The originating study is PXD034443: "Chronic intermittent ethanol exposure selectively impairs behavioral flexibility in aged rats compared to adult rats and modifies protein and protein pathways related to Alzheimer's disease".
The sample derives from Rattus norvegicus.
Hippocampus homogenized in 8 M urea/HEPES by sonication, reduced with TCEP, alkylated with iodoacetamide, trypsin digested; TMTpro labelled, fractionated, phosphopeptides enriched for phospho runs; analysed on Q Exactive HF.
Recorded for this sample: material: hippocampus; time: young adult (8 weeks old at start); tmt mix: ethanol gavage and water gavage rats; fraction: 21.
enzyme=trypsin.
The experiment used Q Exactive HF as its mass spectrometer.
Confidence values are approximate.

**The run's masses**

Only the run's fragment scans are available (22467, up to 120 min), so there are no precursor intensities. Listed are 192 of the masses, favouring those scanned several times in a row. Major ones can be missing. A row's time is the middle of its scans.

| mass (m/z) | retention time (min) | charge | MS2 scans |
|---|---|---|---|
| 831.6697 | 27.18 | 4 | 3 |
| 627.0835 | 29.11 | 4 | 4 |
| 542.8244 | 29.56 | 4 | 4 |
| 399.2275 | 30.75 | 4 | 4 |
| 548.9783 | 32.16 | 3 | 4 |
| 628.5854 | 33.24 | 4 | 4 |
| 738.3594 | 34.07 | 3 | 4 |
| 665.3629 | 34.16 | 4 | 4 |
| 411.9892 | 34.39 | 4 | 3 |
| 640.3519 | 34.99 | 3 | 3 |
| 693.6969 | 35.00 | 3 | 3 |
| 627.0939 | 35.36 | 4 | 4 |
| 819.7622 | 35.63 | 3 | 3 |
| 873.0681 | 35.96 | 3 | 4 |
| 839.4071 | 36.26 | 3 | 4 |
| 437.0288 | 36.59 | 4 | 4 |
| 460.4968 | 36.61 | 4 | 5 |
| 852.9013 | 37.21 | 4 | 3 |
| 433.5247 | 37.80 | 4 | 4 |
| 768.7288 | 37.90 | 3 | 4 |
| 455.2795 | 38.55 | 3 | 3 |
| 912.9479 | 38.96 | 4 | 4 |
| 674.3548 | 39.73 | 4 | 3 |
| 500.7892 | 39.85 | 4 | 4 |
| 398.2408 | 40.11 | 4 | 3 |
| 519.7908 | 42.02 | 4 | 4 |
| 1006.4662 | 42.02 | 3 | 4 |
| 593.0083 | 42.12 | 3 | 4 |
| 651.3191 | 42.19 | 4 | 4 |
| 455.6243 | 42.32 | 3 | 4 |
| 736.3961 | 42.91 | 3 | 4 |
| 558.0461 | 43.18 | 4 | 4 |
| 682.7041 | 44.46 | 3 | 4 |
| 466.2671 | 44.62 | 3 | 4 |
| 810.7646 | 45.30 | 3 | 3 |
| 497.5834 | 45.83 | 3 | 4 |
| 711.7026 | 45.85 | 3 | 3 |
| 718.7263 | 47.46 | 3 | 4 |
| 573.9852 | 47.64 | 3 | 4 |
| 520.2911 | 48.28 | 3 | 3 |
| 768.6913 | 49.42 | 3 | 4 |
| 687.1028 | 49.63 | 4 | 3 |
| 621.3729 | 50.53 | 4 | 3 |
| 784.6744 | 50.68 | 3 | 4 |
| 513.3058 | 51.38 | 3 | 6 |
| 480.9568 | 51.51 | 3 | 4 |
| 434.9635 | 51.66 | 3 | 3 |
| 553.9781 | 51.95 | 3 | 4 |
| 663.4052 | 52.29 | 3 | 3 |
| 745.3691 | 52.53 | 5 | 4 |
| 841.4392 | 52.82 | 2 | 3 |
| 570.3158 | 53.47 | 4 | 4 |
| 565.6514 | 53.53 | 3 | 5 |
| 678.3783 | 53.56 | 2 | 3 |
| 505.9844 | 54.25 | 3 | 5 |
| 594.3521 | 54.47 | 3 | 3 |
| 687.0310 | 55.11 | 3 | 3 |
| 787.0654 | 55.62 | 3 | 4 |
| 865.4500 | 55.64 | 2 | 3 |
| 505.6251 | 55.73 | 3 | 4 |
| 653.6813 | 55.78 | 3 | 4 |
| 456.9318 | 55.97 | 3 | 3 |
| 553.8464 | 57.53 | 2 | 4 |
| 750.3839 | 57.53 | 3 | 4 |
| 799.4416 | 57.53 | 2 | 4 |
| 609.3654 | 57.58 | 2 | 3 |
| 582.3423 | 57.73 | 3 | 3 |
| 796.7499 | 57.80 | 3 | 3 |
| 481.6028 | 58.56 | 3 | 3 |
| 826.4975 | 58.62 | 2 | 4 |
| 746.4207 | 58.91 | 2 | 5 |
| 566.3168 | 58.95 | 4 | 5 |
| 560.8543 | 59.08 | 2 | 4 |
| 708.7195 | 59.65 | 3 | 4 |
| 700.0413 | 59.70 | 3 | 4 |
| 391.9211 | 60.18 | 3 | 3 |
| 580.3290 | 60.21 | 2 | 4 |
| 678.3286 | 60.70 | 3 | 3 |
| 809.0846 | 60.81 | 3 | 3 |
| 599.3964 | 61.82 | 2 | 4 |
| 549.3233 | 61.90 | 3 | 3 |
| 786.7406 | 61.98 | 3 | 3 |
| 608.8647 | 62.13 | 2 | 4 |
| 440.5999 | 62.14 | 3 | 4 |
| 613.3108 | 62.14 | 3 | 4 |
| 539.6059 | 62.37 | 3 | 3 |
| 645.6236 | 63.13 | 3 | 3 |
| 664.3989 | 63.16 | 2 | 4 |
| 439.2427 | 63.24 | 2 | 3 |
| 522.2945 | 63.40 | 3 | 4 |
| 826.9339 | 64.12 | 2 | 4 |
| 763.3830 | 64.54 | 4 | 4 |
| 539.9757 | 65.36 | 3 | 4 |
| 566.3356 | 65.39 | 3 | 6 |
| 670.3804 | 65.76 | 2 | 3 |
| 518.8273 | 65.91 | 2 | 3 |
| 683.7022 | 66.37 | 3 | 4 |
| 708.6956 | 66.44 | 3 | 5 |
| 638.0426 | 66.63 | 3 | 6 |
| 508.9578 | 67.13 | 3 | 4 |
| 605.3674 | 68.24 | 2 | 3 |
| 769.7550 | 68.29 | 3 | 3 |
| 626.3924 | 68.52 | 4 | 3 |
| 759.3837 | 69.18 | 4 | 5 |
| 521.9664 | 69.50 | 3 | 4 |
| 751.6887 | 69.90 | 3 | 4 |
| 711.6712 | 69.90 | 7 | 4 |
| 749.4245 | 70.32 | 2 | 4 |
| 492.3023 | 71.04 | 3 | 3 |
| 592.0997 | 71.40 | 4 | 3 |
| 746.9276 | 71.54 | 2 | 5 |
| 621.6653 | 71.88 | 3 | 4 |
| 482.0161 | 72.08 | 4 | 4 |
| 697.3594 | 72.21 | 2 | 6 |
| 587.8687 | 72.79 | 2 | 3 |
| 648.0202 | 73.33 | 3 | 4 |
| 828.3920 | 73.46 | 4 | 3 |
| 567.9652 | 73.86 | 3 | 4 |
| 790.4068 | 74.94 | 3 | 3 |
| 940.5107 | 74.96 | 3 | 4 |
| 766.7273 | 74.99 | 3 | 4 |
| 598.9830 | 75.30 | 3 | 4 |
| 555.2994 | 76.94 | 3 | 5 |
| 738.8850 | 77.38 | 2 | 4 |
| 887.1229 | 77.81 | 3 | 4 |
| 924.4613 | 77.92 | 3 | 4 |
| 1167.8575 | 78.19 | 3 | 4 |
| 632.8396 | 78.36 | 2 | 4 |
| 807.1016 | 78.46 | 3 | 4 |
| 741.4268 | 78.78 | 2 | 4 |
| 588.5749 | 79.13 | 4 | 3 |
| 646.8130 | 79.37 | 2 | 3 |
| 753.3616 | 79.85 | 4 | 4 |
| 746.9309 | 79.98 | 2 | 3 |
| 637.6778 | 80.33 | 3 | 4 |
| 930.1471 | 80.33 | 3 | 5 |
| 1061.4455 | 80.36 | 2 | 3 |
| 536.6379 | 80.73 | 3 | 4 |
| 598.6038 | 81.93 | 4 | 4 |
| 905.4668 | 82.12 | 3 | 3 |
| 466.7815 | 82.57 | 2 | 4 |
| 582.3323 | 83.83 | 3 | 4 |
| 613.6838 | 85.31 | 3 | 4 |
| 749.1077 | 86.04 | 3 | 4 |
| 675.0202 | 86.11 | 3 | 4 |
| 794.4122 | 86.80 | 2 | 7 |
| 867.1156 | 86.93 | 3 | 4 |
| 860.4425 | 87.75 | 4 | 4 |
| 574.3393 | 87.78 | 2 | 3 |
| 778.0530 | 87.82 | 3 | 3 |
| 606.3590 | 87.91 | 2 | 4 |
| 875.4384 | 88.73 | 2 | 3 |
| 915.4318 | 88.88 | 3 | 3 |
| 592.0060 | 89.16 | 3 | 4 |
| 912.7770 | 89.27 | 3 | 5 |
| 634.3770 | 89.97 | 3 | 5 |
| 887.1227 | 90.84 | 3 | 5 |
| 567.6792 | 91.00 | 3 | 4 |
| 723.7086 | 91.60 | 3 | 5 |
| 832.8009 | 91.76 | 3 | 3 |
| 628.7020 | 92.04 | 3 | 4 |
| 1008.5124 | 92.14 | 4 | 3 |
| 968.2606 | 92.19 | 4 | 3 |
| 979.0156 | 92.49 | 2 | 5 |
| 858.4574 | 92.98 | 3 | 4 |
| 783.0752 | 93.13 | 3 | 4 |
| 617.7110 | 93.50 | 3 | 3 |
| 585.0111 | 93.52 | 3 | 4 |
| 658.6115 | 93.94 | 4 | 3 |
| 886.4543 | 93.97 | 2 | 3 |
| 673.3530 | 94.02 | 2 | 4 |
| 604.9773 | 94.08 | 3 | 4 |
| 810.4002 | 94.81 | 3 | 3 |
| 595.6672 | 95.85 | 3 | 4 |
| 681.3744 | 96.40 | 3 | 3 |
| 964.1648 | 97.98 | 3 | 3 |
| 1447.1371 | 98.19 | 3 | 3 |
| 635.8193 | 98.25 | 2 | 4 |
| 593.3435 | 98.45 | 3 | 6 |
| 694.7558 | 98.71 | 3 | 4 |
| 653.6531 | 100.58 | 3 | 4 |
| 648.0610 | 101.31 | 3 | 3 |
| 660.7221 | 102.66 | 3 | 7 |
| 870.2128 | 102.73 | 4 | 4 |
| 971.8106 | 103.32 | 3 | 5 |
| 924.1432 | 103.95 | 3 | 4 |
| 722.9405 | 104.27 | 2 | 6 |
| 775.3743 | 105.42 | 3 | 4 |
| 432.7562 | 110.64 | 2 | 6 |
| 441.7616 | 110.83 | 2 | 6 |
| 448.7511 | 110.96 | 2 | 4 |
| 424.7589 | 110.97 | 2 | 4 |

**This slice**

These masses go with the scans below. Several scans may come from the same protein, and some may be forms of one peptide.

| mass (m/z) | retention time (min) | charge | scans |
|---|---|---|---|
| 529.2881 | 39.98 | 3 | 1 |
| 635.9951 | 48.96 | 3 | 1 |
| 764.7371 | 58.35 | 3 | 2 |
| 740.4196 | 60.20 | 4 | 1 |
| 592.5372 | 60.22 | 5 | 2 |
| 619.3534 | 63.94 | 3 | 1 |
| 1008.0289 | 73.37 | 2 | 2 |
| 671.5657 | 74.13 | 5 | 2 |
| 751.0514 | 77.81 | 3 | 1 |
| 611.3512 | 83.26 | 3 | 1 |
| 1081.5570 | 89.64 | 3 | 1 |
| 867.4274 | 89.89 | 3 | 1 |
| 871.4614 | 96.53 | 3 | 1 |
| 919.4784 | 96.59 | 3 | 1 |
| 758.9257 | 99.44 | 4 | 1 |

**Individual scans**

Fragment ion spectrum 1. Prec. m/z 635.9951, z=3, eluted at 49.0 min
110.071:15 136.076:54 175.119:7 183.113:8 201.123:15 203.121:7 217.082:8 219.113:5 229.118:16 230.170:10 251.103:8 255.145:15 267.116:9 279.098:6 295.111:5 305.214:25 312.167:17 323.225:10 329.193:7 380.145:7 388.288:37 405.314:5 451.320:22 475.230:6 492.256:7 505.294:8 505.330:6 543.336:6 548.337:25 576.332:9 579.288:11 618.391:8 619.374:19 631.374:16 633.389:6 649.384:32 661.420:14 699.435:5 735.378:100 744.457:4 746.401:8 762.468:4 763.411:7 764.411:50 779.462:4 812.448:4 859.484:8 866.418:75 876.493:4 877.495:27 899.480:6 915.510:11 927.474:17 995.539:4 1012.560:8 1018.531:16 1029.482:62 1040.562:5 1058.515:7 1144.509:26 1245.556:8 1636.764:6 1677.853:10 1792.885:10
Matches: {"IDK(+304.21)TDYMVGSYGPR": 0.99}
Peak annotations:
110.071 15 unassigned
136.076 54 immonium Y
175.119 7 y1
183.113 8 unassigned
201.123 15 a2
203.121 7 unassigned
217.082 8 internal TD
219.113 5 unassigned
229.118 16 b2
230.170 10 unassigned
251.103 8 internal SY
255.145 15 y2-NH3
267.116 9 internal YM-CO
279.098 6 internal DY
295.111 5 internal YM
305.214 25 intact tag
312.167 17 y3-NH3
323.225 10 unassigned
329.193 7 y3
380.145 7 internal TDY
388.288 37 unassigned
405.314 5 unassigned
451.320 22 unassigned
475.230 6 y4-NH3
492.256 7 y4
505.294 8 unassigned
505.330 6 unassigned
543.336 6 unassigned
548.337 25 internal DK(+304.21)
576.332 9 unassigned
579.288 11 y5
618.391 8 unassigned
619.374 19 unassigned
631.374 16 internal DK(+304.21)T-H2O
633.389 6 unassigned
649.384 32 internal DK(+304.21)T
661.420 14 b3
699.435 5 unassigned
735.378 100 y7
744.457 4 b4-H2O
746.401 8 unassigned
762.468 4 b4
763.411 7 unassigned
764.411 50 internal DK(+304.21)TD
779.462 4 unassigned
812.448 4 internal K(+304.21)TDY
859.484 8 b5-H2O
866.418 75 y8
876.493 4 unassigned
877.495 27 b5
899.480 6 unassigned
915.510 11 unassigned
927.474 17 unassigned
995.539 4 unassigned
1012.560 8 a6
1018.531 16 unassigned
1029.482 62 y9
1040.562 5 b6
1058.515 7 unassigned
1144.509 26 y10
1245.556 8 y11
1636.764 6 unassigned
1677.853 10 y12
1792.885 10 y13

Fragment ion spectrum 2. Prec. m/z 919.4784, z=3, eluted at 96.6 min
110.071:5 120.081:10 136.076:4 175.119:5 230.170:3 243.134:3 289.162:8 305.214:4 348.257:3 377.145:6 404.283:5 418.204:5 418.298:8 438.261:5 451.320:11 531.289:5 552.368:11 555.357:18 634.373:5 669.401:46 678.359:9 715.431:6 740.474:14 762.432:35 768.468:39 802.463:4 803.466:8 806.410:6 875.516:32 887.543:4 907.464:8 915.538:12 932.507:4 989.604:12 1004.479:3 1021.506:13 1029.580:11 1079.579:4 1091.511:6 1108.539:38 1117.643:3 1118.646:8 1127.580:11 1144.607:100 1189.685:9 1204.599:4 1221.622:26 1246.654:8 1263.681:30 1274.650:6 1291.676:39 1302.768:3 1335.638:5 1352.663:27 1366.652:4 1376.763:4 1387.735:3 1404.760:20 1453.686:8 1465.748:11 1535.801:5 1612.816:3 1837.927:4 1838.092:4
Matches: {"(+304.21)-LHNVFNDFLMLSNTQFIENR": 0.99}
Peak annotations:
110.071 5 immonium H
120.081 10 immonium F
136.076 4 unassigned
175.119 5 y1
230.170 3 unassigned
243.134 3 internal IE
289.162 8 y2
305.214 4 intact tag
348.257 3 unassigned
377.145 6 internal FND
404.283 5 unassigned
418.204 5 y3
418.298 8 b1
438.261 5 unassigned
451.320 11 unassigned
531.289 5 y4
552.368 11 unassigned
555.357 18 b2
634.373 5 unassigned
669.401 46 b3
678.359 9 y5
715.431 6 unassigned
740.474 14 a4
762.432 35 unassigned
768.468 39 b4
802.463 4 unassigned
803.466 8 unassigned
806.410 6 y6
875.516 32 unassigned
887.543 4 a5
907.464 8 y7
915.538 12 b5
932.507 4 unassigned
989.604 12 unassigned
1004.479 3 y8-NH3
1021.506 13 y8
1029.580 11 b6
1079.579 4 unassigned
1091.511 6 y9-NH3
1108.539 38 y9
1117.643 3 unassigned
1118.646 8 unassigned
1127.580 11 b7-NH3
1144.607 100 b7
1189.685 9 unassigned
1204.599 4 y10-NH3
1221.622 26 y10
1246.654 8 unassigned
1263.681 30 a8
1274.650 6 b8-NH3
1291.676 39 b8
1302.768 3 unassigned
1335.638 5 y11-NH3
1352.663 27 y11
1366.652 4 unassigned
1376.763 4 a9
1387.735 3 b9-NH3
1404.760 20 b9
1453.686 8 unassigned
1465.748 11 y12
1535.801 5 b10
1612.816 3 y13
1837.927 4 unassigned
1838.092 4 unassigned

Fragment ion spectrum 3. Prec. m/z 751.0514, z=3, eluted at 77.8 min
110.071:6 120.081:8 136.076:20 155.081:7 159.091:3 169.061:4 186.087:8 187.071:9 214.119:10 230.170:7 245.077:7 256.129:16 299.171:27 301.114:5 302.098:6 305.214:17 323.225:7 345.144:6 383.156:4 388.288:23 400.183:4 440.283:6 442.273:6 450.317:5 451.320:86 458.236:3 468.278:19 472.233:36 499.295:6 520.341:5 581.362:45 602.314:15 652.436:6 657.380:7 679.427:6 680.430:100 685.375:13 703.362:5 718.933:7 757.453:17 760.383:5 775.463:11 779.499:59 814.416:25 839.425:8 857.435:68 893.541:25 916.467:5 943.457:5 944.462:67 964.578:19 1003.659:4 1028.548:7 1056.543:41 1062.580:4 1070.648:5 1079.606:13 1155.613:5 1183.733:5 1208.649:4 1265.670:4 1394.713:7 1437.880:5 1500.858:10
Matches: {"(+304.21)-YLVVNADEGEPGTC(+47.98)K(+304.21)": 0.90}
Peak annotations:
110.071 6 unassigned
120.081 8 unassigned
136.076 20 immonium Y
155.081 7 internal PG
159.091 3 unassigned
169.061 4 unassigned
186.087 8 internal NA
187.071 9 internal AD
214.119 10 internal VN
230.170 7 unassigned
245.077 7 internal DE
256.129 16 internal PGT
299.171 27 unassigned
301.114 5 internal NAD
302.098 6 internal DEG
305.214 17 intact tag
323.225 7 unassigned
345.144 6 unassigned
383.156 4 unassigned
388.288 23 unassigned
400.183 4 internal VNAD
440.283 6 a1
442.273 6 unassigned
450.317 5 unassigned
451.320 86 y1
458.236 3 unassigned
468.278 19 b1
472.233 36 unassigned
499.295 6 unassigned
520.341 5 unassigned
581.362 45 b2
602.314 15 y2
652.436 6 a3
657.380 7 unassigned
679.427 6 unassigned
680.430 100 b3
685.375 13 unassigned
703.362 5 y3
718.933 7 unassigned
757.453 17 unassigned
760.383 5 y4
775.463 11 unassigned
779.499 59 b4
814.416 25 unassigned
839.425 8 y5-H2O
857.435 68 y5
893.541 25 b5
916.467 5 unassigned
943.457 5 unassigned
944.462 67 unassigned
964.578 19 b6
1003.659 4 unassigned
1028.548 7 unassigned
1056.543 41 unassigned
1062.580 4 b7-NH3
1070.648 5 unassigned
1079.606 13 b7
1155.613 5 unassigned
1183.733 5 unassigned
1208.649 4 b8
1265.670 4 b9
1394.713 7 b10
1437.880 5 unassigned
1500.858 10 unassigned

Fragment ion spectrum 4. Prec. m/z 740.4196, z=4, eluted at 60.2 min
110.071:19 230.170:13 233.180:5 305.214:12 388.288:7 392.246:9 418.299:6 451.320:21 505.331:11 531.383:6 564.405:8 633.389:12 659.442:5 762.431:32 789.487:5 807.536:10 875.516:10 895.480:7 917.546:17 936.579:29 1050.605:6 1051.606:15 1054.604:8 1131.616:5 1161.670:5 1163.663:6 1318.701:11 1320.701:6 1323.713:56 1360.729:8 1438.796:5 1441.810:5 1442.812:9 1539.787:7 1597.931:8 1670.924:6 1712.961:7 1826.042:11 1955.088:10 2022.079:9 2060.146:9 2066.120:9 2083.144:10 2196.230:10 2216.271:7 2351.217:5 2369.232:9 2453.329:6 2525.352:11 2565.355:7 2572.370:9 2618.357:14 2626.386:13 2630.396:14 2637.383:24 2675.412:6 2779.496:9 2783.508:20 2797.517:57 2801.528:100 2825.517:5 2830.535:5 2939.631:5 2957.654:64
Matches: {"(+304.21)-SIQEIQELDK(+304.21)DDESLRK(+304.21)": 0.98}
Peak annotations:
110.071 19 unassigned
230.170 13 unassigned
233.180 5 unassigned
305.214 12 intact tag
388.288 7 unassigned
392.246 9 b1
418.299 6 unassigned
451.320 21 y1
505.331 11 b2
531.383 6 unassigned
564.405 8 unassigned
633.389 12 b3
659.442 5 unassigned
762.431 32 b4
789.487 5 unassigned
807.536 10 y4
875.516 10 b5
895.480 7 unassigned
917.546 17 unassigned
936.579 29 y5
1050.605 6 unassigned
1051.606 15 y6
1054.604 8 unassigned
1131.616 5 unassigned
1161.670 5 unassigned
1163.663 6 unassigned
1318.701 11 unassigned
1320.701 6 unassigned
1323.713 56 unassigned
1360.729 8 b9
1438.796 5 unassigned
1441.810 5 unassigned
1442.812 9 unassigned
1539.787 7 unassigned
1597.931 8 unassigned
1670.924 6 unassigned
1712.961 7 unassigned
1826.042 11 unassigned
1955.088 10 unassigned
2022.079 9 unassigned
2060.146 9 unassigned
2066.120 9 y12-H2O
2083.144 10 unassigned
2196.230 10 unassigned
2216.271 7 unassigned
2351.217 5 unassigned
2369.232 9 unassigned
2453.329 6 unassigned
2525.352 11 unassigned
2565.355 7 unassigned
2572.370 9 unassigned
2618.357 14 unassigned
2626.386 13 unassigned
2630.396 14 unassigned
2637.383 24 unassigned
2675.412 6 unassigned
2779.496 9 unassigned
2783.508 20 unassigned
2797.517 57 unassigned
2801.528 100 unassigned
2825.517 5 unassigned
2830.535 5 unassigned
2939.631 5 unassigned
2957.654 64 unassigned

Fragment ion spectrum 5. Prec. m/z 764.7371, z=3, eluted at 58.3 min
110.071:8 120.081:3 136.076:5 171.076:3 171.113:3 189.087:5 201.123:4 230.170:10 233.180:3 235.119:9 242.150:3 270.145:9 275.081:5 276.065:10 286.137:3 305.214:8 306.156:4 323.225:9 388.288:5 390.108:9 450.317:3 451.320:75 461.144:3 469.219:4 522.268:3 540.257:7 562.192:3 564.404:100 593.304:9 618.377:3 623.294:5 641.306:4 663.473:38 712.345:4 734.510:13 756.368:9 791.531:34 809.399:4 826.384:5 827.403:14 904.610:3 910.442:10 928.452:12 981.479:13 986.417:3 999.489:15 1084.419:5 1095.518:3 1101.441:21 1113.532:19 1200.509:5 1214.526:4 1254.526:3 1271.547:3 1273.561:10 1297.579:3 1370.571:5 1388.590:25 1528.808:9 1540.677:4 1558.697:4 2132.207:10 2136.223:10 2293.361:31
Matches: {"STVPHAYATANC(+57.02)DLGAVLK(+304.21)": 0.99}
Peak annotations:
110.071 8 immonium H
120.081 3 unassigned
136.076 5 immonium Y
171.076 3 b2-H2O
171.113 3 internal LG
189.087 5 b2
201.123 4 internal TV
230.170 10 unassigned
233.180 3 unassigned
235.119 9 internal PH
242.150 3 internal LGA
270.145 9 b3-H2O
275.081 5 internal NC(+57.02)
276.065 10 internal C(+57.02)D
286.137 3 unassigned
305.214 8 intact tag
306.156 4 internal PHA
323.225 9 unassigned
388.288 5 unassigned
390.108 9 internal NC(+57.02)D
450.317 3 unassigned
451.320 75 y1
461.144 3 internal ANC(+57.02)D
469.219 4 internal PHAY
522.268 3 b5
540.257 7 internal PHAYA
562.192 3 unassigned
564.404 100 y2
593.304 9 b6
618.377 3 unassigned
623.294 5 unassigned
641.306 4 internal PHAYAT
663.473 38 y3
712.345 4 unassigned
734.510 13 y4
756.368 9 b7
791.531 34 y5
809.399 4 b8-H2O
826.384 5 unassigned
827.403 14 b8
904.610 3 y6
910.442 10 b9-H2O
928.452 12 b9
981.479 13 b10-H2O
986.417 3 unassigned
999.489 15 b10
1084.419 5 unassigned
1095.518 3 b11-H2O
1101.441 21 unassigned
1113.532 19 b11
1200.509 5 unassigned
1214.526 4 unassigned
1254.526 3 unassigned
1271.547 3 unassigned
1273.561 10 b12
1297.579 3 unassigned
1370.571 5 b13-H2O
1388.590 25 b13
1528.808 9 unassigned
1540.677 4 b15-H2O
1558.697 4 b15
2132.207 10 unassigned
2136.223 10 unassigned
2293.361 31 unassigned

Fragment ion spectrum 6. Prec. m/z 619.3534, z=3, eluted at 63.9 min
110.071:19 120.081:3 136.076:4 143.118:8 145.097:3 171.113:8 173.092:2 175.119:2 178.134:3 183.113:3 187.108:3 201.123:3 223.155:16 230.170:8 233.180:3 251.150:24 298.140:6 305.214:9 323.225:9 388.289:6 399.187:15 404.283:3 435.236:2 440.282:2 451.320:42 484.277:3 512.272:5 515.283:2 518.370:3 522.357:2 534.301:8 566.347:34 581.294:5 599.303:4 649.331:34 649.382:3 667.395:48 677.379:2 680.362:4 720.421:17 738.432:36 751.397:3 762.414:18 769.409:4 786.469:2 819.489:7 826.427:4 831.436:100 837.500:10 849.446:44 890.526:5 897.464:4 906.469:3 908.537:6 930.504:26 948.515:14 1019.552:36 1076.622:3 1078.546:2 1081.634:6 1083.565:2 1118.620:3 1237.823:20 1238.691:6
Matches: {"HLPSVDISVAVATDK(+304.21)": 0.99}
Peak annotations:
110.071 19 immonium H
120.081 3 unassigned
136.076 4 unassigned
143.118 8 internal VA-CO
145.097 3 internal AT-CO
171.113 8 internal VA
173.092 2 internal AT
175.119 2 unassigned
178.134 3 unassigned
183.113 3 internal IS-H2O
187.108 3 internal SV
201.123 3 internal IS
223.155 16 a2
230.170 8 unassigned
233.180 3 unassigned
251.150 24 b2
298.140 6 unassigned
305.214 9 intact tag
323.225 9 unassigned
388.289 6 unassigned
399.187 15 internal PSVD
404.283 3 unassigned
435.236 2 b4
440.282 2 unassigned
451.320 42 y1
484.277 3 unassigned
512.272 5 internal PSVDI
515.283 2 unassigned
518.370 3 unassigned
522.357 2 unassigned
534.301 8 b5
566.347 34 y2
581.294 5 unassigned
599.303 4 internal PSVDIS
649.331 34 b6
649.382 3 y3-H2O
667.395 48 y3
677.379 2 unassigned
680.362 4 unassigned
720.421 17 y4-H2O
738.432 36 y4
751.397 3 unassigned
762.414 18 b7
769.409 4 unassigned
786.469 2 unassigned
819.489 7 y5-H2O
826.427 4 unassigned
831.436 100 b8-H2O
837.500 10 y5
849.446 44 b8
890.526 5 y6-H2O
897.464 4 unassigned
906.469 3 unassigned
908.537 6 y6
930.504 26 b9-H2O
948.515 14 b9
1019.552 36 b10
1076.622 3 y8-H2O
1078.546 2 unassigned
1081.634 6 unassigned
1083.565 2 unassigned
1118.620 3 b11
1237.823 20 unassigned
1238.691 6 unassigned

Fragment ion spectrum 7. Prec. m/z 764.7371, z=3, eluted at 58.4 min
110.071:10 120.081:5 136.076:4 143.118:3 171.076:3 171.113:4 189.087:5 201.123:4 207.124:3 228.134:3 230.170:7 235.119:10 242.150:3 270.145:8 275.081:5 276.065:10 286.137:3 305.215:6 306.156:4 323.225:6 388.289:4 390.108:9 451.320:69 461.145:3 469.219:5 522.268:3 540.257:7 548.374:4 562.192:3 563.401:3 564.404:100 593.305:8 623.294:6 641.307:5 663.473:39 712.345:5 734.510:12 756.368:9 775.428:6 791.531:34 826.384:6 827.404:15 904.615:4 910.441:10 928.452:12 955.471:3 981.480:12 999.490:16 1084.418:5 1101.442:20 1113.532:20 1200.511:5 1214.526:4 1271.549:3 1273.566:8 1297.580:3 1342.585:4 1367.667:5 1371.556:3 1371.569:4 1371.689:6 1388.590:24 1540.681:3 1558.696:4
The same precursor as scan 5 and at about the same time. The peaks in common include scan 5's b13, b15, y1, y2, y3, y4, y5 and y6.
Matches: {"STVPHAYATANC(+57.02)DLGAVLK(+304.21)": 0.99}
Peak annotations:
110.071 10 immonium H
120.081 5 unassigned
136.076 4 immonium Y
143.118 3 internal LG-CO
171.076 3 b2-H2O
171.113 4 internal LG
189.087 5 b2
201.123 4 internal TV
207.124 3 internal PH-CO
228.134 3 internal GAV
230.170 7 unassigned
235.119 10 internal PH
242.150 3 internal LGA
270.145 8 b3-H2O
275.081 5 internal NC(+57.02)
276.065 10 internal C(+57.02)D
286.137 3 unassigned
305.215 6 intact tag
306.156 4 internal PHA
323.225 6 unassigned
388.289 4 unassigned
390.108 9 internal NC(+57.02)D
451.320 69 y1
461.145 3 internal ANC(+57.02)D
469.219 5 internal PHAY
522.268 3 b5
540.257 7 internal PHAYA
548.374 4 unassigned
562.192 3 unassigned
563.401 3 unassigned
564.404 100 y2
593.305 8 b6
623.294 6 unassigned
641.307 5 internal PHAYAT
663.473 39 y3
712.345 5 unassigned
734.510 12 y4
756.368 9 b7
775.428 6 unassigned
791.531 34 y5
826.384 6 unassigned
827.404 15 b8
904.615 4 y6
910.441 10 b9-H2O
928.452 12 b9
955.471 3 unassigned
981.480 12 b10-H2O
999.490 16 b10
1084.418 5 unassigned
1101.442 20 unassigned
1113.532 20 b11
1200.511 5 unassigned
1214.526 4 unassigned
1271.549 3 unassigned
1273.566 8 b12
1297.580 3 unassigned
1342.585 4 unassigned
1367.667 5 unassigned
1371.556 3 unassigned
1371.569 4 b13-NH3
1371.689 6 unassigned
1388.590 24 b13
1540.681 3 b15-H2O
1558.696 4 b15

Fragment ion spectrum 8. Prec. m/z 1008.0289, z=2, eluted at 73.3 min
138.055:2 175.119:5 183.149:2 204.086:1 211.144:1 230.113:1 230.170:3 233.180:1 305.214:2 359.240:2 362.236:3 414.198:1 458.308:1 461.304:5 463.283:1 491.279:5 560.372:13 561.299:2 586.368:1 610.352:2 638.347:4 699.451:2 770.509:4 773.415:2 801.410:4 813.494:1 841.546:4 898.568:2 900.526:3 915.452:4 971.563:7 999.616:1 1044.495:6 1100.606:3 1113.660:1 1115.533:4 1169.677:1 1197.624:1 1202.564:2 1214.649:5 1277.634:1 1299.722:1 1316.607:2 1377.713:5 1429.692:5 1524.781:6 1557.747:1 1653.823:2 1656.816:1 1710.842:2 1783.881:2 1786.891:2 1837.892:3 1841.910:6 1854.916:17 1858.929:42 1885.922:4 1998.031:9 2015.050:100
Matches: {"(+304.21)-GEFYNEASNLQVAIR": 0.99}
Peak annotations:
138.055 2 unassigned
175.119 5 y1
183.149 2 unassigned
204.086 1 unassigned
211.144 1 unassigned
230.113 1 unassigned
230.170 3 unassigned
233.180 1 unassigned
305.214 2 intact tag
359.240 2 y3
362.236 3 b1
414.198 1 unassigned
458.308 1 y4
461.304 5 unassigned
463.283 1 a2
491.279 5 b2
560.372 13 unassigned
561.299 2 unassigned
586.368 1 y5
610.352 2 a3
638.347 4 b3
699.451 2 y6
770.509 4 unassigned
773.415 2 a4
801.410 4 b4
813.494 1 y7
841.546 4 unassigned
898.568 2 unassigned
900.526 3 y8
915.452 4 b5
971.563 7 y9
999.616 1 unassigned
1044.495 6 b6
1100.606 3 y10
1113.660 1 unassigned
1115.533 4 b7
1169.677 1 unassigned
1197.624 1 y11-NH3
1202.564 2 b8
1214.649 5 y11
1277.634 1 unassigned
1299.722 1 unassigned
1316.607 2 b9
1377.713 5 y12
1429.692 5 b10
1524.781 6 y13
1557.747 1 b11
1653.823 2 y14
1656.816 1 b12
1710.842 2 b13-NH3
1783.881 2 unassigned
1786.891 2 unassigned
1837.892 3 unassigned
1841.910 6 unassigned
1854.916 17 unassigned
1858.929 42 unassigned
1885.922 4 unassigned
1998.031 9 unassigned
2015.050 100 precursor

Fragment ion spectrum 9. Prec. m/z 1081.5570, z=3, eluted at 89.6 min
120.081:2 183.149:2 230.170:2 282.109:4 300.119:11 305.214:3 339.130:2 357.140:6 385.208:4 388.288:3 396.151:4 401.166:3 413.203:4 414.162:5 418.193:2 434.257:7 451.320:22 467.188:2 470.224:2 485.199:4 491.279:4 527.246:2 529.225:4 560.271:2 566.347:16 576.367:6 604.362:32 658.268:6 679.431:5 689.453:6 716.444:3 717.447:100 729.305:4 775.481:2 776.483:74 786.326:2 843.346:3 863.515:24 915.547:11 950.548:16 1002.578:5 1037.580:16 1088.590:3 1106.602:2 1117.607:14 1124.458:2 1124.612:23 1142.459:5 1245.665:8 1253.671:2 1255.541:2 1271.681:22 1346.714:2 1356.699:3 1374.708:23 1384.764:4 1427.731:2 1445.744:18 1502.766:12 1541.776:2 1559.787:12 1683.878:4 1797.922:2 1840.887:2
Matches: {"(+304.21)-EGLLPTSDQEAGGPSDIFSSSSPLDK(+304.21)": 0.99}
Peak annotations:
120.081 2 immonium F
183.149 2 unassigned
230.170 2 unassigned
282.109 4 internal PSD-H2O
300.119 11 internal PSD
305.214 3 intact tag
339.130 2 unassigned
357.140 6 internal GPSD
385.208 4 internal SSPL
388.288 3 unassigned
396.151 4 unassigned
401.166 3 internal PTSD
413.203 4 internal PSDI
414.162 5 unassigned
418.193 2 unassigned
434.257 7 b1
451.320 22 y1
467.188 2 unassigned
470.224 2 unassigned
485.199 4 unassigned
491.279 4 b2
527.246 2 unassigned
529.225 4 internal PTSDQ
560.271 2 internal PSDIF
566.347 16 y2
576.367 6 a3
604.362 32 b3
658.268 6 internal PTSDQE
679.431 5 y3
689.453 6 a4
716.444 3 unassigned
717.447 100 b4
729.305 4 unassigned
775.481 2 unassigned
776.483 74 y4
786.326 2 unassigned
843.346 3 unassigned
863.515 24 y5
915.547 11 b6
950.548 16 y6
1002.578 5 b7
1037.580 16 y7
1088.590 3 unassigned
1106.602 2 y8-H2O
1117.607 14 b8
1124.458 2 unassigned
1124.612 23 y8
1142.459 5 unassigned
1245.665 8 b9
1253.671 2 y9-H2O
1255.541 2 unassigned
1271.681 22 y9
1346.714 2 a10
1356.699 3 b10-H2O
1374.708 23 b10
1384.764 4 y10
1427.731 2 b11-H2O
1445.744 18 b11
1502.766 12 b12
1541.776 2 b13-H2O
1559.787 12 b13
1683.878 4 y13
1797.922 2 y15
1840.887 2 b16-H2O

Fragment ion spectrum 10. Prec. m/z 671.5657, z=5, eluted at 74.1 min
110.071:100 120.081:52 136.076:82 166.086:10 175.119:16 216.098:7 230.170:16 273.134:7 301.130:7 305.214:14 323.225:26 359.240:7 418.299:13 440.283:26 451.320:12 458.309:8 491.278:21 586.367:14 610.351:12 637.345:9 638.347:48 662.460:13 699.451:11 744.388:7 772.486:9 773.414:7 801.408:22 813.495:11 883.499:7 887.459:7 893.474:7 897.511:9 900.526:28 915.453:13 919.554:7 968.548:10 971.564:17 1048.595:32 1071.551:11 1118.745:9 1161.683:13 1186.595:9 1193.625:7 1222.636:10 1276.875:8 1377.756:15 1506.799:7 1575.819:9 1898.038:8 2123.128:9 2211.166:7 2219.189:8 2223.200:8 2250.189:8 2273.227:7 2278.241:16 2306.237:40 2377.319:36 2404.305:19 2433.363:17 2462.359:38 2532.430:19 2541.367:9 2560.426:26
Matches: {"(+304.21)-AMGARAAYIYIRGEFYNEASNLQVAIR at M+2": 0.85}
Peak annotations:
110.071 100 unassigned
120.081 52 immonium F
136.076 82 immonium Y
166.086 10 unassigned
175.119 16 y1
216.098 7 unassigned
230.170 16 unassigned
273.134 7 unassigned
301.130 7 unassigned
305.214 14 intact tag
323.225 26 unassigned
359.240 7 y3
418.299 13 unassigned
440.283 26 unassigned
451.320 12 unassigned
458.309 8 y4
491.278 21 unassigned
586.367 14 y5
610.351 12 unassigned
637.345 9 unassigned
638.347 48 unassigned
662.460 13 unassigned
699.451 11 y6
744.388 7 unassigned
772.486 9 unassigned
773.414 7 unassigned
801.408 22 unassigned
813.495 11 y7
883.499 7 y8-NH3
887.459 7 unassigned
893.474 7 unassigned
897.511 9 unassigned
900.526 28 y8
915.453 13 unassigned
919.554 7 unassigned
968.548 10 unassigned
971.564 17 y9
1048.595 32 unassigned
1071.551 11 unassigned
1118.745 9 unassigned
1161.683 13 unassigned
1186.595 9 unassigned
1193.625 7 unassigned
1222.636 10 unassigned
1276.875 8 unassigned
1377.756 15 unassigned
1506.799 7 unassigned
1575.819 9 unassigned
1898.038 8 unassigned
2123.128 9 unassigned
2211.166 7 unassigned
2219.189 8 unassigned
2223.200 8 unassigned
2250.189 8 unassigned
2273.227 7 unassigned
2278.241 16 unassigned
2306.237 40 unassigned
2377.319 36 unassigned
2404.305 19 unassigned
2433.363 17 unassigned
2462.359 38 unassigned
2532.430 19 unassigned
2541.367 9 unassigned
2560.426 26 unassigned

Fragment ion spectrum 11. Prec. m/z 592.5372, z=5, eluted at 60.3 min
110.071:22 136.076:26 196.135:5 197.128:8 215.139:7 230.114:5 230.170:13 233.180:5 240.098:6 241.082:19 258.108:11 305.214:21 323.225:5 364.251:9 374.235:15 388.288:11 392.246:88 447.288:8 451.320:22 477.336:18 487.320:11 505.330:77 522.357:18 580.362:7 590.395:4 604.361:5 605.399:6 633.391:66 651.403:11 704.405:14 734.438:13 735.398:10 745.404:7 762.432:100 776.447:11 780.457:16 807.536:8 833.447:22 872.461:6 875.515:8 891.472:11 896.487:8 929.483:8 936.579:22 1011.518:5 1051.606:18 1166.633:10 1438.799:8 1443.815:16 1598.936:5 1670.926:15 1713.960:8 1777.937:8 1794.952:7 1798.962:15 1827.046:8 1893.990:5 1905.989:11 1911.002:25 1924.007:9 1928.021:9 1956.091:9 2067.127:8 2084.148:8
The same neutral mass as scan 4, in a different charge state and at about the same time. Shared peaks include that scan's b2, b3, b4, b5, y1, y4, y5 and y6.
Matches: {"(+304.21)-SIQEIQELDK(+304.21)DDESLRK(+304.21)": 0.99}
Peak annotations:
110.071 22 unassigned
136.076 26 unassigned
196.135 5 unassigned
197.128 8 unassigned
215.139 7 unassigned
230.114 5 internal QE-CO
230.170 13 unassigned
233.180 5 unassigned
240.098 6 internal QE-H2O
241.082 19 unassigned
258.108 11 internal QE
305.214 21 intact tag
323.225 5 unassigned
364.251 9 a1
374.235 15 unassigned
388.288 11 unassigned
392.246 88 b1
447.288 8 unassigned
451.320 22 y1
477.336 18 a2
487.320 11 b2-H2O
505.330 77 b2
522.357 18 unassigned
580.362 7 unassigned
590.395 4 y2-NH3
604.361 5 unassigned
605.399 6 a3
633.391 66 b3
651.403 11 unassigned
704.405 14 unassigned
734.438 13 a4
735.398 10 unassigned
745.404 7 b4-NH3
762.432 100 b4
776.447 11 internal LDK(+304.21)D
780.457 16 unassigned
807.536 8 y4
833.447 22 unassigned
872.461 6 unassigned
875.515 8 b5
891.472 11 unassigned
896.487 8 unassigned
929.483 8 unassigned
936.579 22 y5
1011.518 5 unassigned
1051.606 18 y6
1166.633 10 y7
1438.799 8 unassigned
1443.815 16 unassigned
1598.936 5 y8
1670.926 15 unassigned
1713.960 8 y9
1777.937 8 unassigned
1794.952 7 unassigned
1798.962 15 unassigned
1827.046 8 y10
1893.990 5 unassigned
1905.989 11 unassigned
1911.002 25 unassigned
1924.007 9 unassigned
1928.021 9 unassigned
1956.091 9 y11
2067.127 8 y12-NH3
2084.148 8 y12

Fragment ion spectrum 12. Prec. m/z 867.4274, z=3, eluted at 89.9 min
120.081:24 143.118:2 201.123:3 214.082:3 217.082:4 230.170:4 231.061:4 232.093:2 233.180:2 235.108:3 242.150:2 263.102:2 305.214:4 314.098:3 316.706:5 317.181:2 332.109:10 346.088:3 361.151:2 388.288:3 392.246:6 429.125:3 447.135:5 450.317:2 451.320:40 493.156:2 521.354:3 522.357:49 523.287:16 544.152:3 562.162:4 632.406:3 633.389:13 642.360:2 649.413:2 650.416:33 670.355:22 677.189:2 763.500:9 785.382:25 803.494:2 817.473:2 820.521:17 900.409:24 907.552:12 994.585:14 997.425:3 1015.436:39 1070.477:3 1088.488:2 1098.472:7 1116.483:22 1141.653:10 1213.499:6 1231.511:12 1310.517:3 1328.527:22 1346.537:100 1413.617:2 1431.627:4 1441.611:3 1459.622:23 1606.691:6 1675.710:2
Matches: {"(+304.21)-SMFDDDTDDIFSSGLQAK(+304.21)": 0.99}
Peak annotations:
120.081 24 immonium F
143.118 2 unassigned
201.123 3 unassigned
214.082 3 internal SSG-H2O
217.082 4 internal DT
230.170 4 unassigned
231.061 4 internal DD
232.093 2 internal SSG
233.180 2 unassigned
235.108 3 internal FS
242.150 2 internal LQ
263.102 2 internal FD
305.214 4 intact tag
314.098 3 internal DDT-H2O
316.706 5 unassigned
317.181 2 unassigned
332.109 10 internal DDT
346.088 3 internal DDD
361.151 2 unassigned
388.288 3 unassigned
392.246 6 b1
429.125 3 unassigned
447.135 5 internal DDDT
450.317 2 unassigned
451.320 40 y1
493.156 2 internal FDDD
521.354 3 unassigned
522.357 49 y2
523.287 16 b2
544.152 3 unassigned
562.162 4 unassigned
632.406 3 y3-H2O
633.389 13 y3-NH3
642.360 2 a3
649.413 2 unassigned
650.416 33 y3
670.355 22 b3
677.189 2 unassigned
763.500 9 y4
785.382 25 b4
803.494 2 y5-NH3
817.473 2 unassigned
820.521 17 y5
900.409 24 b5
907.552 12 y6
994.585 14 y7
997.425 3 b6-H2O
1015.436 39 b6
1070.477 3 unassigned
1088.488 2 a7
1098.472 7 b7-H2O
1116.483 22 b7
1141.653 10 y8
1213.499 6 b8-H2O
1231.511 12 b8
1310.517 3 unassigned
1328.527 22 b9-H2O
1346.537 100 b9
1413.617 2 unassigned
1431.627 4 a10
1441.611 3 b10-H2O
1459.622 23 b10
1606.691 6 b11
1675.710 2 b12-H2O

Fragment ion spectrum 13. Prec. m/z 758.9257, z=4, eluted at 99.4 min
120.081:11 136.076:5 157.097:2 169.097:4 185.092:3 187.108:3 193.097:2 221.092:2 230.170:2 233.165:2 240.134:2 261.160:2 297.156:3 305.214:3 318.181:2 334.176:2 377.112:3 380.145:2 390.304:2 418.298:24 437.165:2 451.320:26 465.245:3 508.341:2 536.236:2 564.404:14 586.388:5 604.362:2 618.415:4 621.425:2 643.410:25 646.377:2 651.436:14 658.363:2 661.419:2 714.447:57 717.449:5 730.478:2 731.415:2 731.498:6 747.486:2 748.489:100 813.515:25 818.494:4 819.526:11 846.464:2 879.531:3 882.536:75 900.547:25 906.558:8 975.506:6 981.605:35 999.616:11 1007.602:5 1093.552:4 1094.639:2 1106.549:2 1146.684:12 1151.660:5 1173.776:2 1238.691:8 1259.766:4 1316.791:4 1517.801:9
Matches: {"(+304.21)-IPAGAVSVFLGYTDVSGSTSAPSLK(+304.21)": 0.99}
Peak annotations:
120.081 11 immonium F
136.076 5 immonium Y
157.097 2 internal PS-CO
169.097 4 internal PA
185.092 3 internal PS
187.108 3 internal VS
193.097 2 internal GY-CO
221.092 2 internal GY
230.170 2 unassigned
233.165 2 internal FL-CO
240.134 2 unassigned
261.160 2 internal FL
297.156 3 internal PAGA
305.214 3 intact tag
318.181 2 internal FLG
334.176 2 internal SVF
377.112 3 unassigned
380.145 2 internal YTD
390.304 2 a1
418.298 24 b1
437.165 2 internal GYTD
451.320 26 y1
465.245 3 unassigned
508.341 2 unassigned
536.236 2 unassigned
564.404 14 y2
586.388 5 b3
604.362 2 unassigned
618.415 4 unassigned
621.425 2 unassigned
643.410 25 b4
646.377 2 unassigned
651.436 14 y3
658.363 2 unassigned
661.419 2 unassigned
714.447 57 b5
717.449 5 unassigned
730.478 2 y4-H2O
731.415 2 unassigned
731.498 6 unassigned
747.486 2 unassigned
748.489 100 y4
813.515 25 b6
818.494 4 unassigned
819.526 11 y5
846.464 2 unassigned
879.531 3 unassigned
882.536 75 b7-H2O
900.547 25 b7
906.558 8 y6
975.506 6 unassigned
981.605 35 b8-H2O
999.616 11 b8
1007.602 5 y7
1093.552 4 unassigned
1094.639 2 y8
1106.549 2 unassigned
1146.684 12 b9
1151.660 5 y9
1173.776 2 unassigned
1238.691 8 y10
1259.766 4 b10
1316.791 4 b11
1517.801 9 unassigned

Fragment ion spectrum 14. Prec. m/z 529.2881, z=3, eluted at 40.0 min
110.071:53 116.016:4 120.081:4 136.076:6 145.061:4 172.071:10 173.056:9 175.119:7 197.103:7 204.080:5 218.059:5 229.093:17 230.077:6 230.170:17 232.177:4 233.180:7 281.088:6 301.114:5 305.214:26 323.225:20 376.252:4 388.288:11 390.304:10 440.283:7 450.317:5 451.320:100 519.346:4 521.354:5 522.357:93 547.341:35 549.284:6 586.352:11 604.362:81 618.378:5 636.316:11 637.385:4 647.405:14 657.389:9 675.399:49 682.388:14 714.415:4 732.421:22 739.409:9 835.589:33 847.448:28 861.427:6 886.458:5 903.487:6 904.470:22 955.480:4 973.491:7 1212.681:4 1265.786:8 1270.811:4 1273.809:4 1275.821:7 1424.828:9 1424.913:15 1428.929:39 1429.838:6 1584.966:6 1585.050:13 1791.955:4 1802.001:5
Matches: {"(+304.21)-LEGAGDGC(+57.02)AK(+304.21)": 0.99}
Peak annotations:
110.071 53 unassigned
116.016 4 unassigned
120.081 4 unassigned
136.076 6 unassigned
145.061 4 internal GD-CO
172.071 10 unassigned
173.056 9 internal GD
175.119 7 unassigned
197.103 7 unassigned
204.080 5 unassigned
218.059 5 internal GC(+57.02)
229.093 17 unassigned
230.077 6 internal GDG
230.170 17 unassigned
232.177 4 unassigned
233.180 7 unassigned
281.088 6 unassigned
301.114 5 internal GAGD
305.214 26 intact tag
323.225 20 unassigned
376.252 4 unassigned
388.288 11 unassigned
390.304 10 a1
440.283 7 unassigned
450.317 5 unassigned
451.320 100 y1
519.346 4 a2
521.354 5 unassigned
522.357 93 y2
547.341 35 b2
549.284 6 unassigned
586.352 11 b3-H2O
604.362 81 b3
618.378 5 unassigned
636.316 11 unassigned
637.385 4 unassigned
647.405 14 a4
657.389 9 b4-H2O
675.399 49 b4
682.388 14 y3
714.415 4 b5-H2O
732.421 22 b5
739.409 9 y4
835.589 33 unassigned
847.448 28 b6
861.427 6 unassigned
886.458 5 b7-H2O
903.487 6 unassigned
904.470 22 b7
955.480 4 unassigned
973.491 7 unassigned
1212.681 4 unassigned
1265.786 8 unassigned
1270.811 4 unassigned
1273.809 4 unassigned
1275.821 7 unassigned
1424.828 9 unassigned
1424.913 15 unassigned
1428.929 39 unassigned
1429.838 6 unassigned
1584.966 6 unassigned
1585.050 13 unassigned
1791.955 4 unassigned
1802.001 5 unassigned

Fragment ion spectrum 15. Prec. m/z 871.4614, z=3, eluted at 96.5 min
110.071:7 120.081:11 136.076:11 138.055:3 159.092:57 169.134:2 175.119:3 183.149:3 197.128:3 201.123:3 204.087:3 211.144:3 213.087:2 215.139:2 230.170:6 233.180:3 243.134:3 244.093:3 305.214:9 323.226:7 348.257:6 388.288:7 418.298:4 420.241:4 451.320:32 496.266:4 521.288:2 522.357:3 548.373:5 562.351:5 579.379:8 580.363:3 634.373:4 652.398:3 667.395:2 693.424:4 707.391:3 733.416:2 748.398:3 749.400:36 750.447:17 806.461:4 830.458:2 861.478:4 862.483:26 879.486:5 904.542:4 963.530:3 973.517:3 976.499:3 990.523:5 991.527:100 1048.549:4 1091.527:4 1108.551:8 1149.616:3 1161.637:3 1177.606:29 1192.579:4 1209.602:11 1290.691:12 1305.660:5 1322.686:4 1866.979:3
Matches: {"(+304.21)-DTLDIEWLLTDNEGNQK(+304.21)": 0.99}
Peak annotations:
110.071 7 unassigned
120.081 11 unassigned
136.076 11 unassigned
138.055 3 unassigned
159.092 57 immonium W
169.134 2 unassigned
175.119 3 unassigned
183.149 3 unassigned
197.128 3 internal TL-H2O
201.123 3 unassigned
204.087 3 unassigned
211.144 3 unassigned
213.087 2 unassigned
215.139 2 internal TL
230.170 6 unassigned
233.180 3 unassigned
243.134 3 internal IE
244.093 3 internal NE
305.214 9 intact tag
323.226 7 unassigned
348.257 6 unassigned
388.288 7 unassigned
418.298 4 unassigned
420.241 4 b1
451.320 32 y1
496.266 4 unassigned
521.288 2 b2
522.357 3 unassigned
548.373 5 unassigned
562.351 5 y2-NH3
579.379 8 y2
580.363 3 unassigned
634.373 4 b3
652.398 3 unassigned
667.395 2 unassigned
693.424 4 y3
707.391 3 unassigned
733.416 2 y4-NH3
748.398 3 unassigned
749.400 36 b4
750.447 17 y4
806.461 4 unassigned
830.458 2 unassigned
861.478 4 y5-H2O
862.483 26 b5
879.486 5 y5
904.542 4 unassigned
963.530 3 a6
973.517 3 b6-H2O
976.499 3 y6-NH3
990.523 5 unassigned
991.527 100 b6
1048.549 4 unassigned
1091.527 4 y7-NH3
1108.551 8 y7
1149.616 3 a7
1161.637 3 unassigned
1177.606 29 b7
1192.579 4 y8-NH3
1209.602 11 y8
1290.691 12 b8
1305.660 5 y9-NH3
1322.686 4 y9
1866.979 3 unassigned

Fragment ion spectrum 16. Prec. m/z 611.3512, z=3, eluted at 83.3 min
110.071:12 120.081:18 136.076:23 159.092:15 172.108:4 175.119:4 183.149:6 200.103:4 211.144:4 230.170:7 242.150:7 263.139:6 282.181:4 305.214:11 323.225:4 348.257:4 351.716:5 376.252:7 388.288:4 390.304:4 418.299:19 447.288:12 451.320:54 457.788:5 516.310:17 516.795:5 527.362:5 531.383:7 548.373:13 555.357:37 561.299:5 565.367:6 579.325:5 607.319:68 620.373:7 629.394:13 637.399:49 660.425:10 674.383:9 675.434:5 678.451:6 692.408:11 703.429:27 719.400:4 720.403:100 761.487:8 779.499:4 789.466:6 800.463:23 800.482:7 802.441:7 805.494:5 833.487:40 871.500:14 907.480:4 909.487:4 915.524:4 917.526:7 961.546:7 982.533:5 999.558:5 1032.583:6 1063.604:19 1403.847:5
Matches: {"(+304.21)-AAC(+57.02)LIQAYWK(+304.21)": 0.99}
Peak annotations:
110.071 12 unassigned
120.081 18 unassigned
136.076 23 immonium Y
159.092 15 immonium W
172.108 4 internal QA-CO
175.119 4 unassigned
183.149 6 unassigned
200.103 4 internal QA
211.144 4 unassigned
230.170 7 unassigned
242.150 7 internal IQ
263.139 6 unassigned
282.181 4 unassigned
305.214 11 intact tag
323.225 4 unassigned
348.257 4 a1
351.716 5 unassigned
376.252 7 b1
388.288 4 unassigned
390.304 4 unassigned
418.299 19 unassigned
447.288 12 b2
451.320 54 y1
457.788 5 unassigned
516.310 17 unassigned
516.795 5 unassigned
527.362 5 unassigned
531.383 7 unassigned
548.373 13 unassigned
555.357 37 unassigned
561.299 5 unassigned
565.367 6 unassigned
579.325 5 a3
607.319 68 b3
620.373 7 y2-NH3
629.394 13 unassigned
637.399 49 y2
660.425 10 unassigned
674.383 9 unassigned
675.434 5 unassigned
678.451 6 unassigned
692.408 11 a4
703.429 27 unassigned
719.400 4 unassigned
720.403 100 b4
761.487 8 unassigned
779.499 4 unassigned
789.466 6 unassigned
800.463 23 y3
800.482 7 unassigned
802.441 7 unassigned
805.494 5 a5
833.487 40 b5
871.500 14 y4
907.480 4 unassigned
909.487 4 unassigned
915.524 4 unassigned
917.526 7 unassigned
961.546 7 b6
982.533 5 y5-NH3
999.558 5 y5
1032.583 6 b7
1063.604 19 unassigned
1403.847 5 unassigned

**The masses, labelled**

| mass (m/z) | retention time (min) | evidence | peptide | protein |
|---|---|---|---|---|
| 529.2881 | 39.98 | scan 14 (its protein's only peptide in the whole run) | (+304.21)-LEGAGDGC(+57.02)AK(+304.21) | Add1 (rests on one peptide) |
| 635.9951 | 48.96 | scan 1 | IDK(+304.21)TDYMVGSYGPR | Arhgdia |
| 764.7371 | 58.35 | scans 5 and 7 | STVPHAYATANC(+57.02)DLGAVLK(+304.21) | Pdhx |
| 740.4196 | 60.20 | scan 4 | (+304.21)-SIQEIQELDK(+304.21)DDESLRK(+304.21) | Arhgdia |
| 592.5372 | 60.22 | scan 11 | (+304.21)-SIQEIQELDK(+304.21)DDESLRK(+304.21) | Arhgdia |
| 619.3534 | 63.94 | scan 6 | HLPSVDISVAVATDK(+304.21) | Pdhx |
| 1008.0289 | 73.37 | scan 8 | (+304.21)-GEFYNEASNLQVAIR | Ndufv1 |
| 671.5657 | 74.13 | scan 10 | (+304.21)-AMGARAAYIYIRGEFYNEASNLQVAIR at M+2 | Ndufv1 |
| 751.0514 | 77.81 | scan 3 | (+304.21)-YLVVNADEGEPGTC(+47.98)K(+304.21) | Ndufv1 |
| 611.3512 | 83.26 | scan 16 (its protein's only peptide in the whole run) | (+304.21)-AAC(+57.02)LIQAYWK(+304.21) | Iqcb1 (rests on one peptide) |
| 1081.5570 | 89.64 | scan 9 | (+304.21)-EGLLPTSDQEAGGPSDIFSSSSPLDK(+304.21) | Washc2 |
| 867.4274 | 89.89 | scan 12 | (+304.21)-SMFDDDTDDIFSSGLQAK(+304.21) | Washc2 |
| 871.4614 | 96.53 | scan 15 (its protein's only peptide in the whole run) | (+304.21)-DTLDIEWLLTDNEGNQK(+304.21) | Clmp (rests on one peptide) |
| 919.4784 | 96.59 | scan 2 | (+304.21)-LHNVFNDFLMLSNTQFIENR | Washc2 |
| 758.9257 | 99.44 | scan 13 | (+304.21)-IPAGAVSVFLGYTDVSGSTSAPSLK(+304.21) | Washc2 |

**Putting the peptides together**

- Scans 1, 4 and 11: 2 peptides of Rho GDP-dissociation inhibitor 1 (Arhgdia, Q5XI73). These scans cover residues 34-50 and 139-152 of its 204 residues.
- Scans 2, 9, 12 and 13: 4 peptides of WASH complex subunit 2 (Washc2, Q80X08). These scans cover residues 78-97, 394-418, 759-784 and 1276-1293 of its 1328 residues.
- Scans 3, 8 and 10: 3 peptides of NADH dehydrogenase [ubiquinone] flavoprotein 1, mitochondrial (Ndufv1, A0A8I6ALF5). These scans cover residues 112-126 and 148-174 of its 464 residues.
- Scans 5, 6 and 7: 2 peptides of Ac1164 (Pdhx, Q7TQ85). These scans cover residues 283-301 and 344-358 of its 539 residues.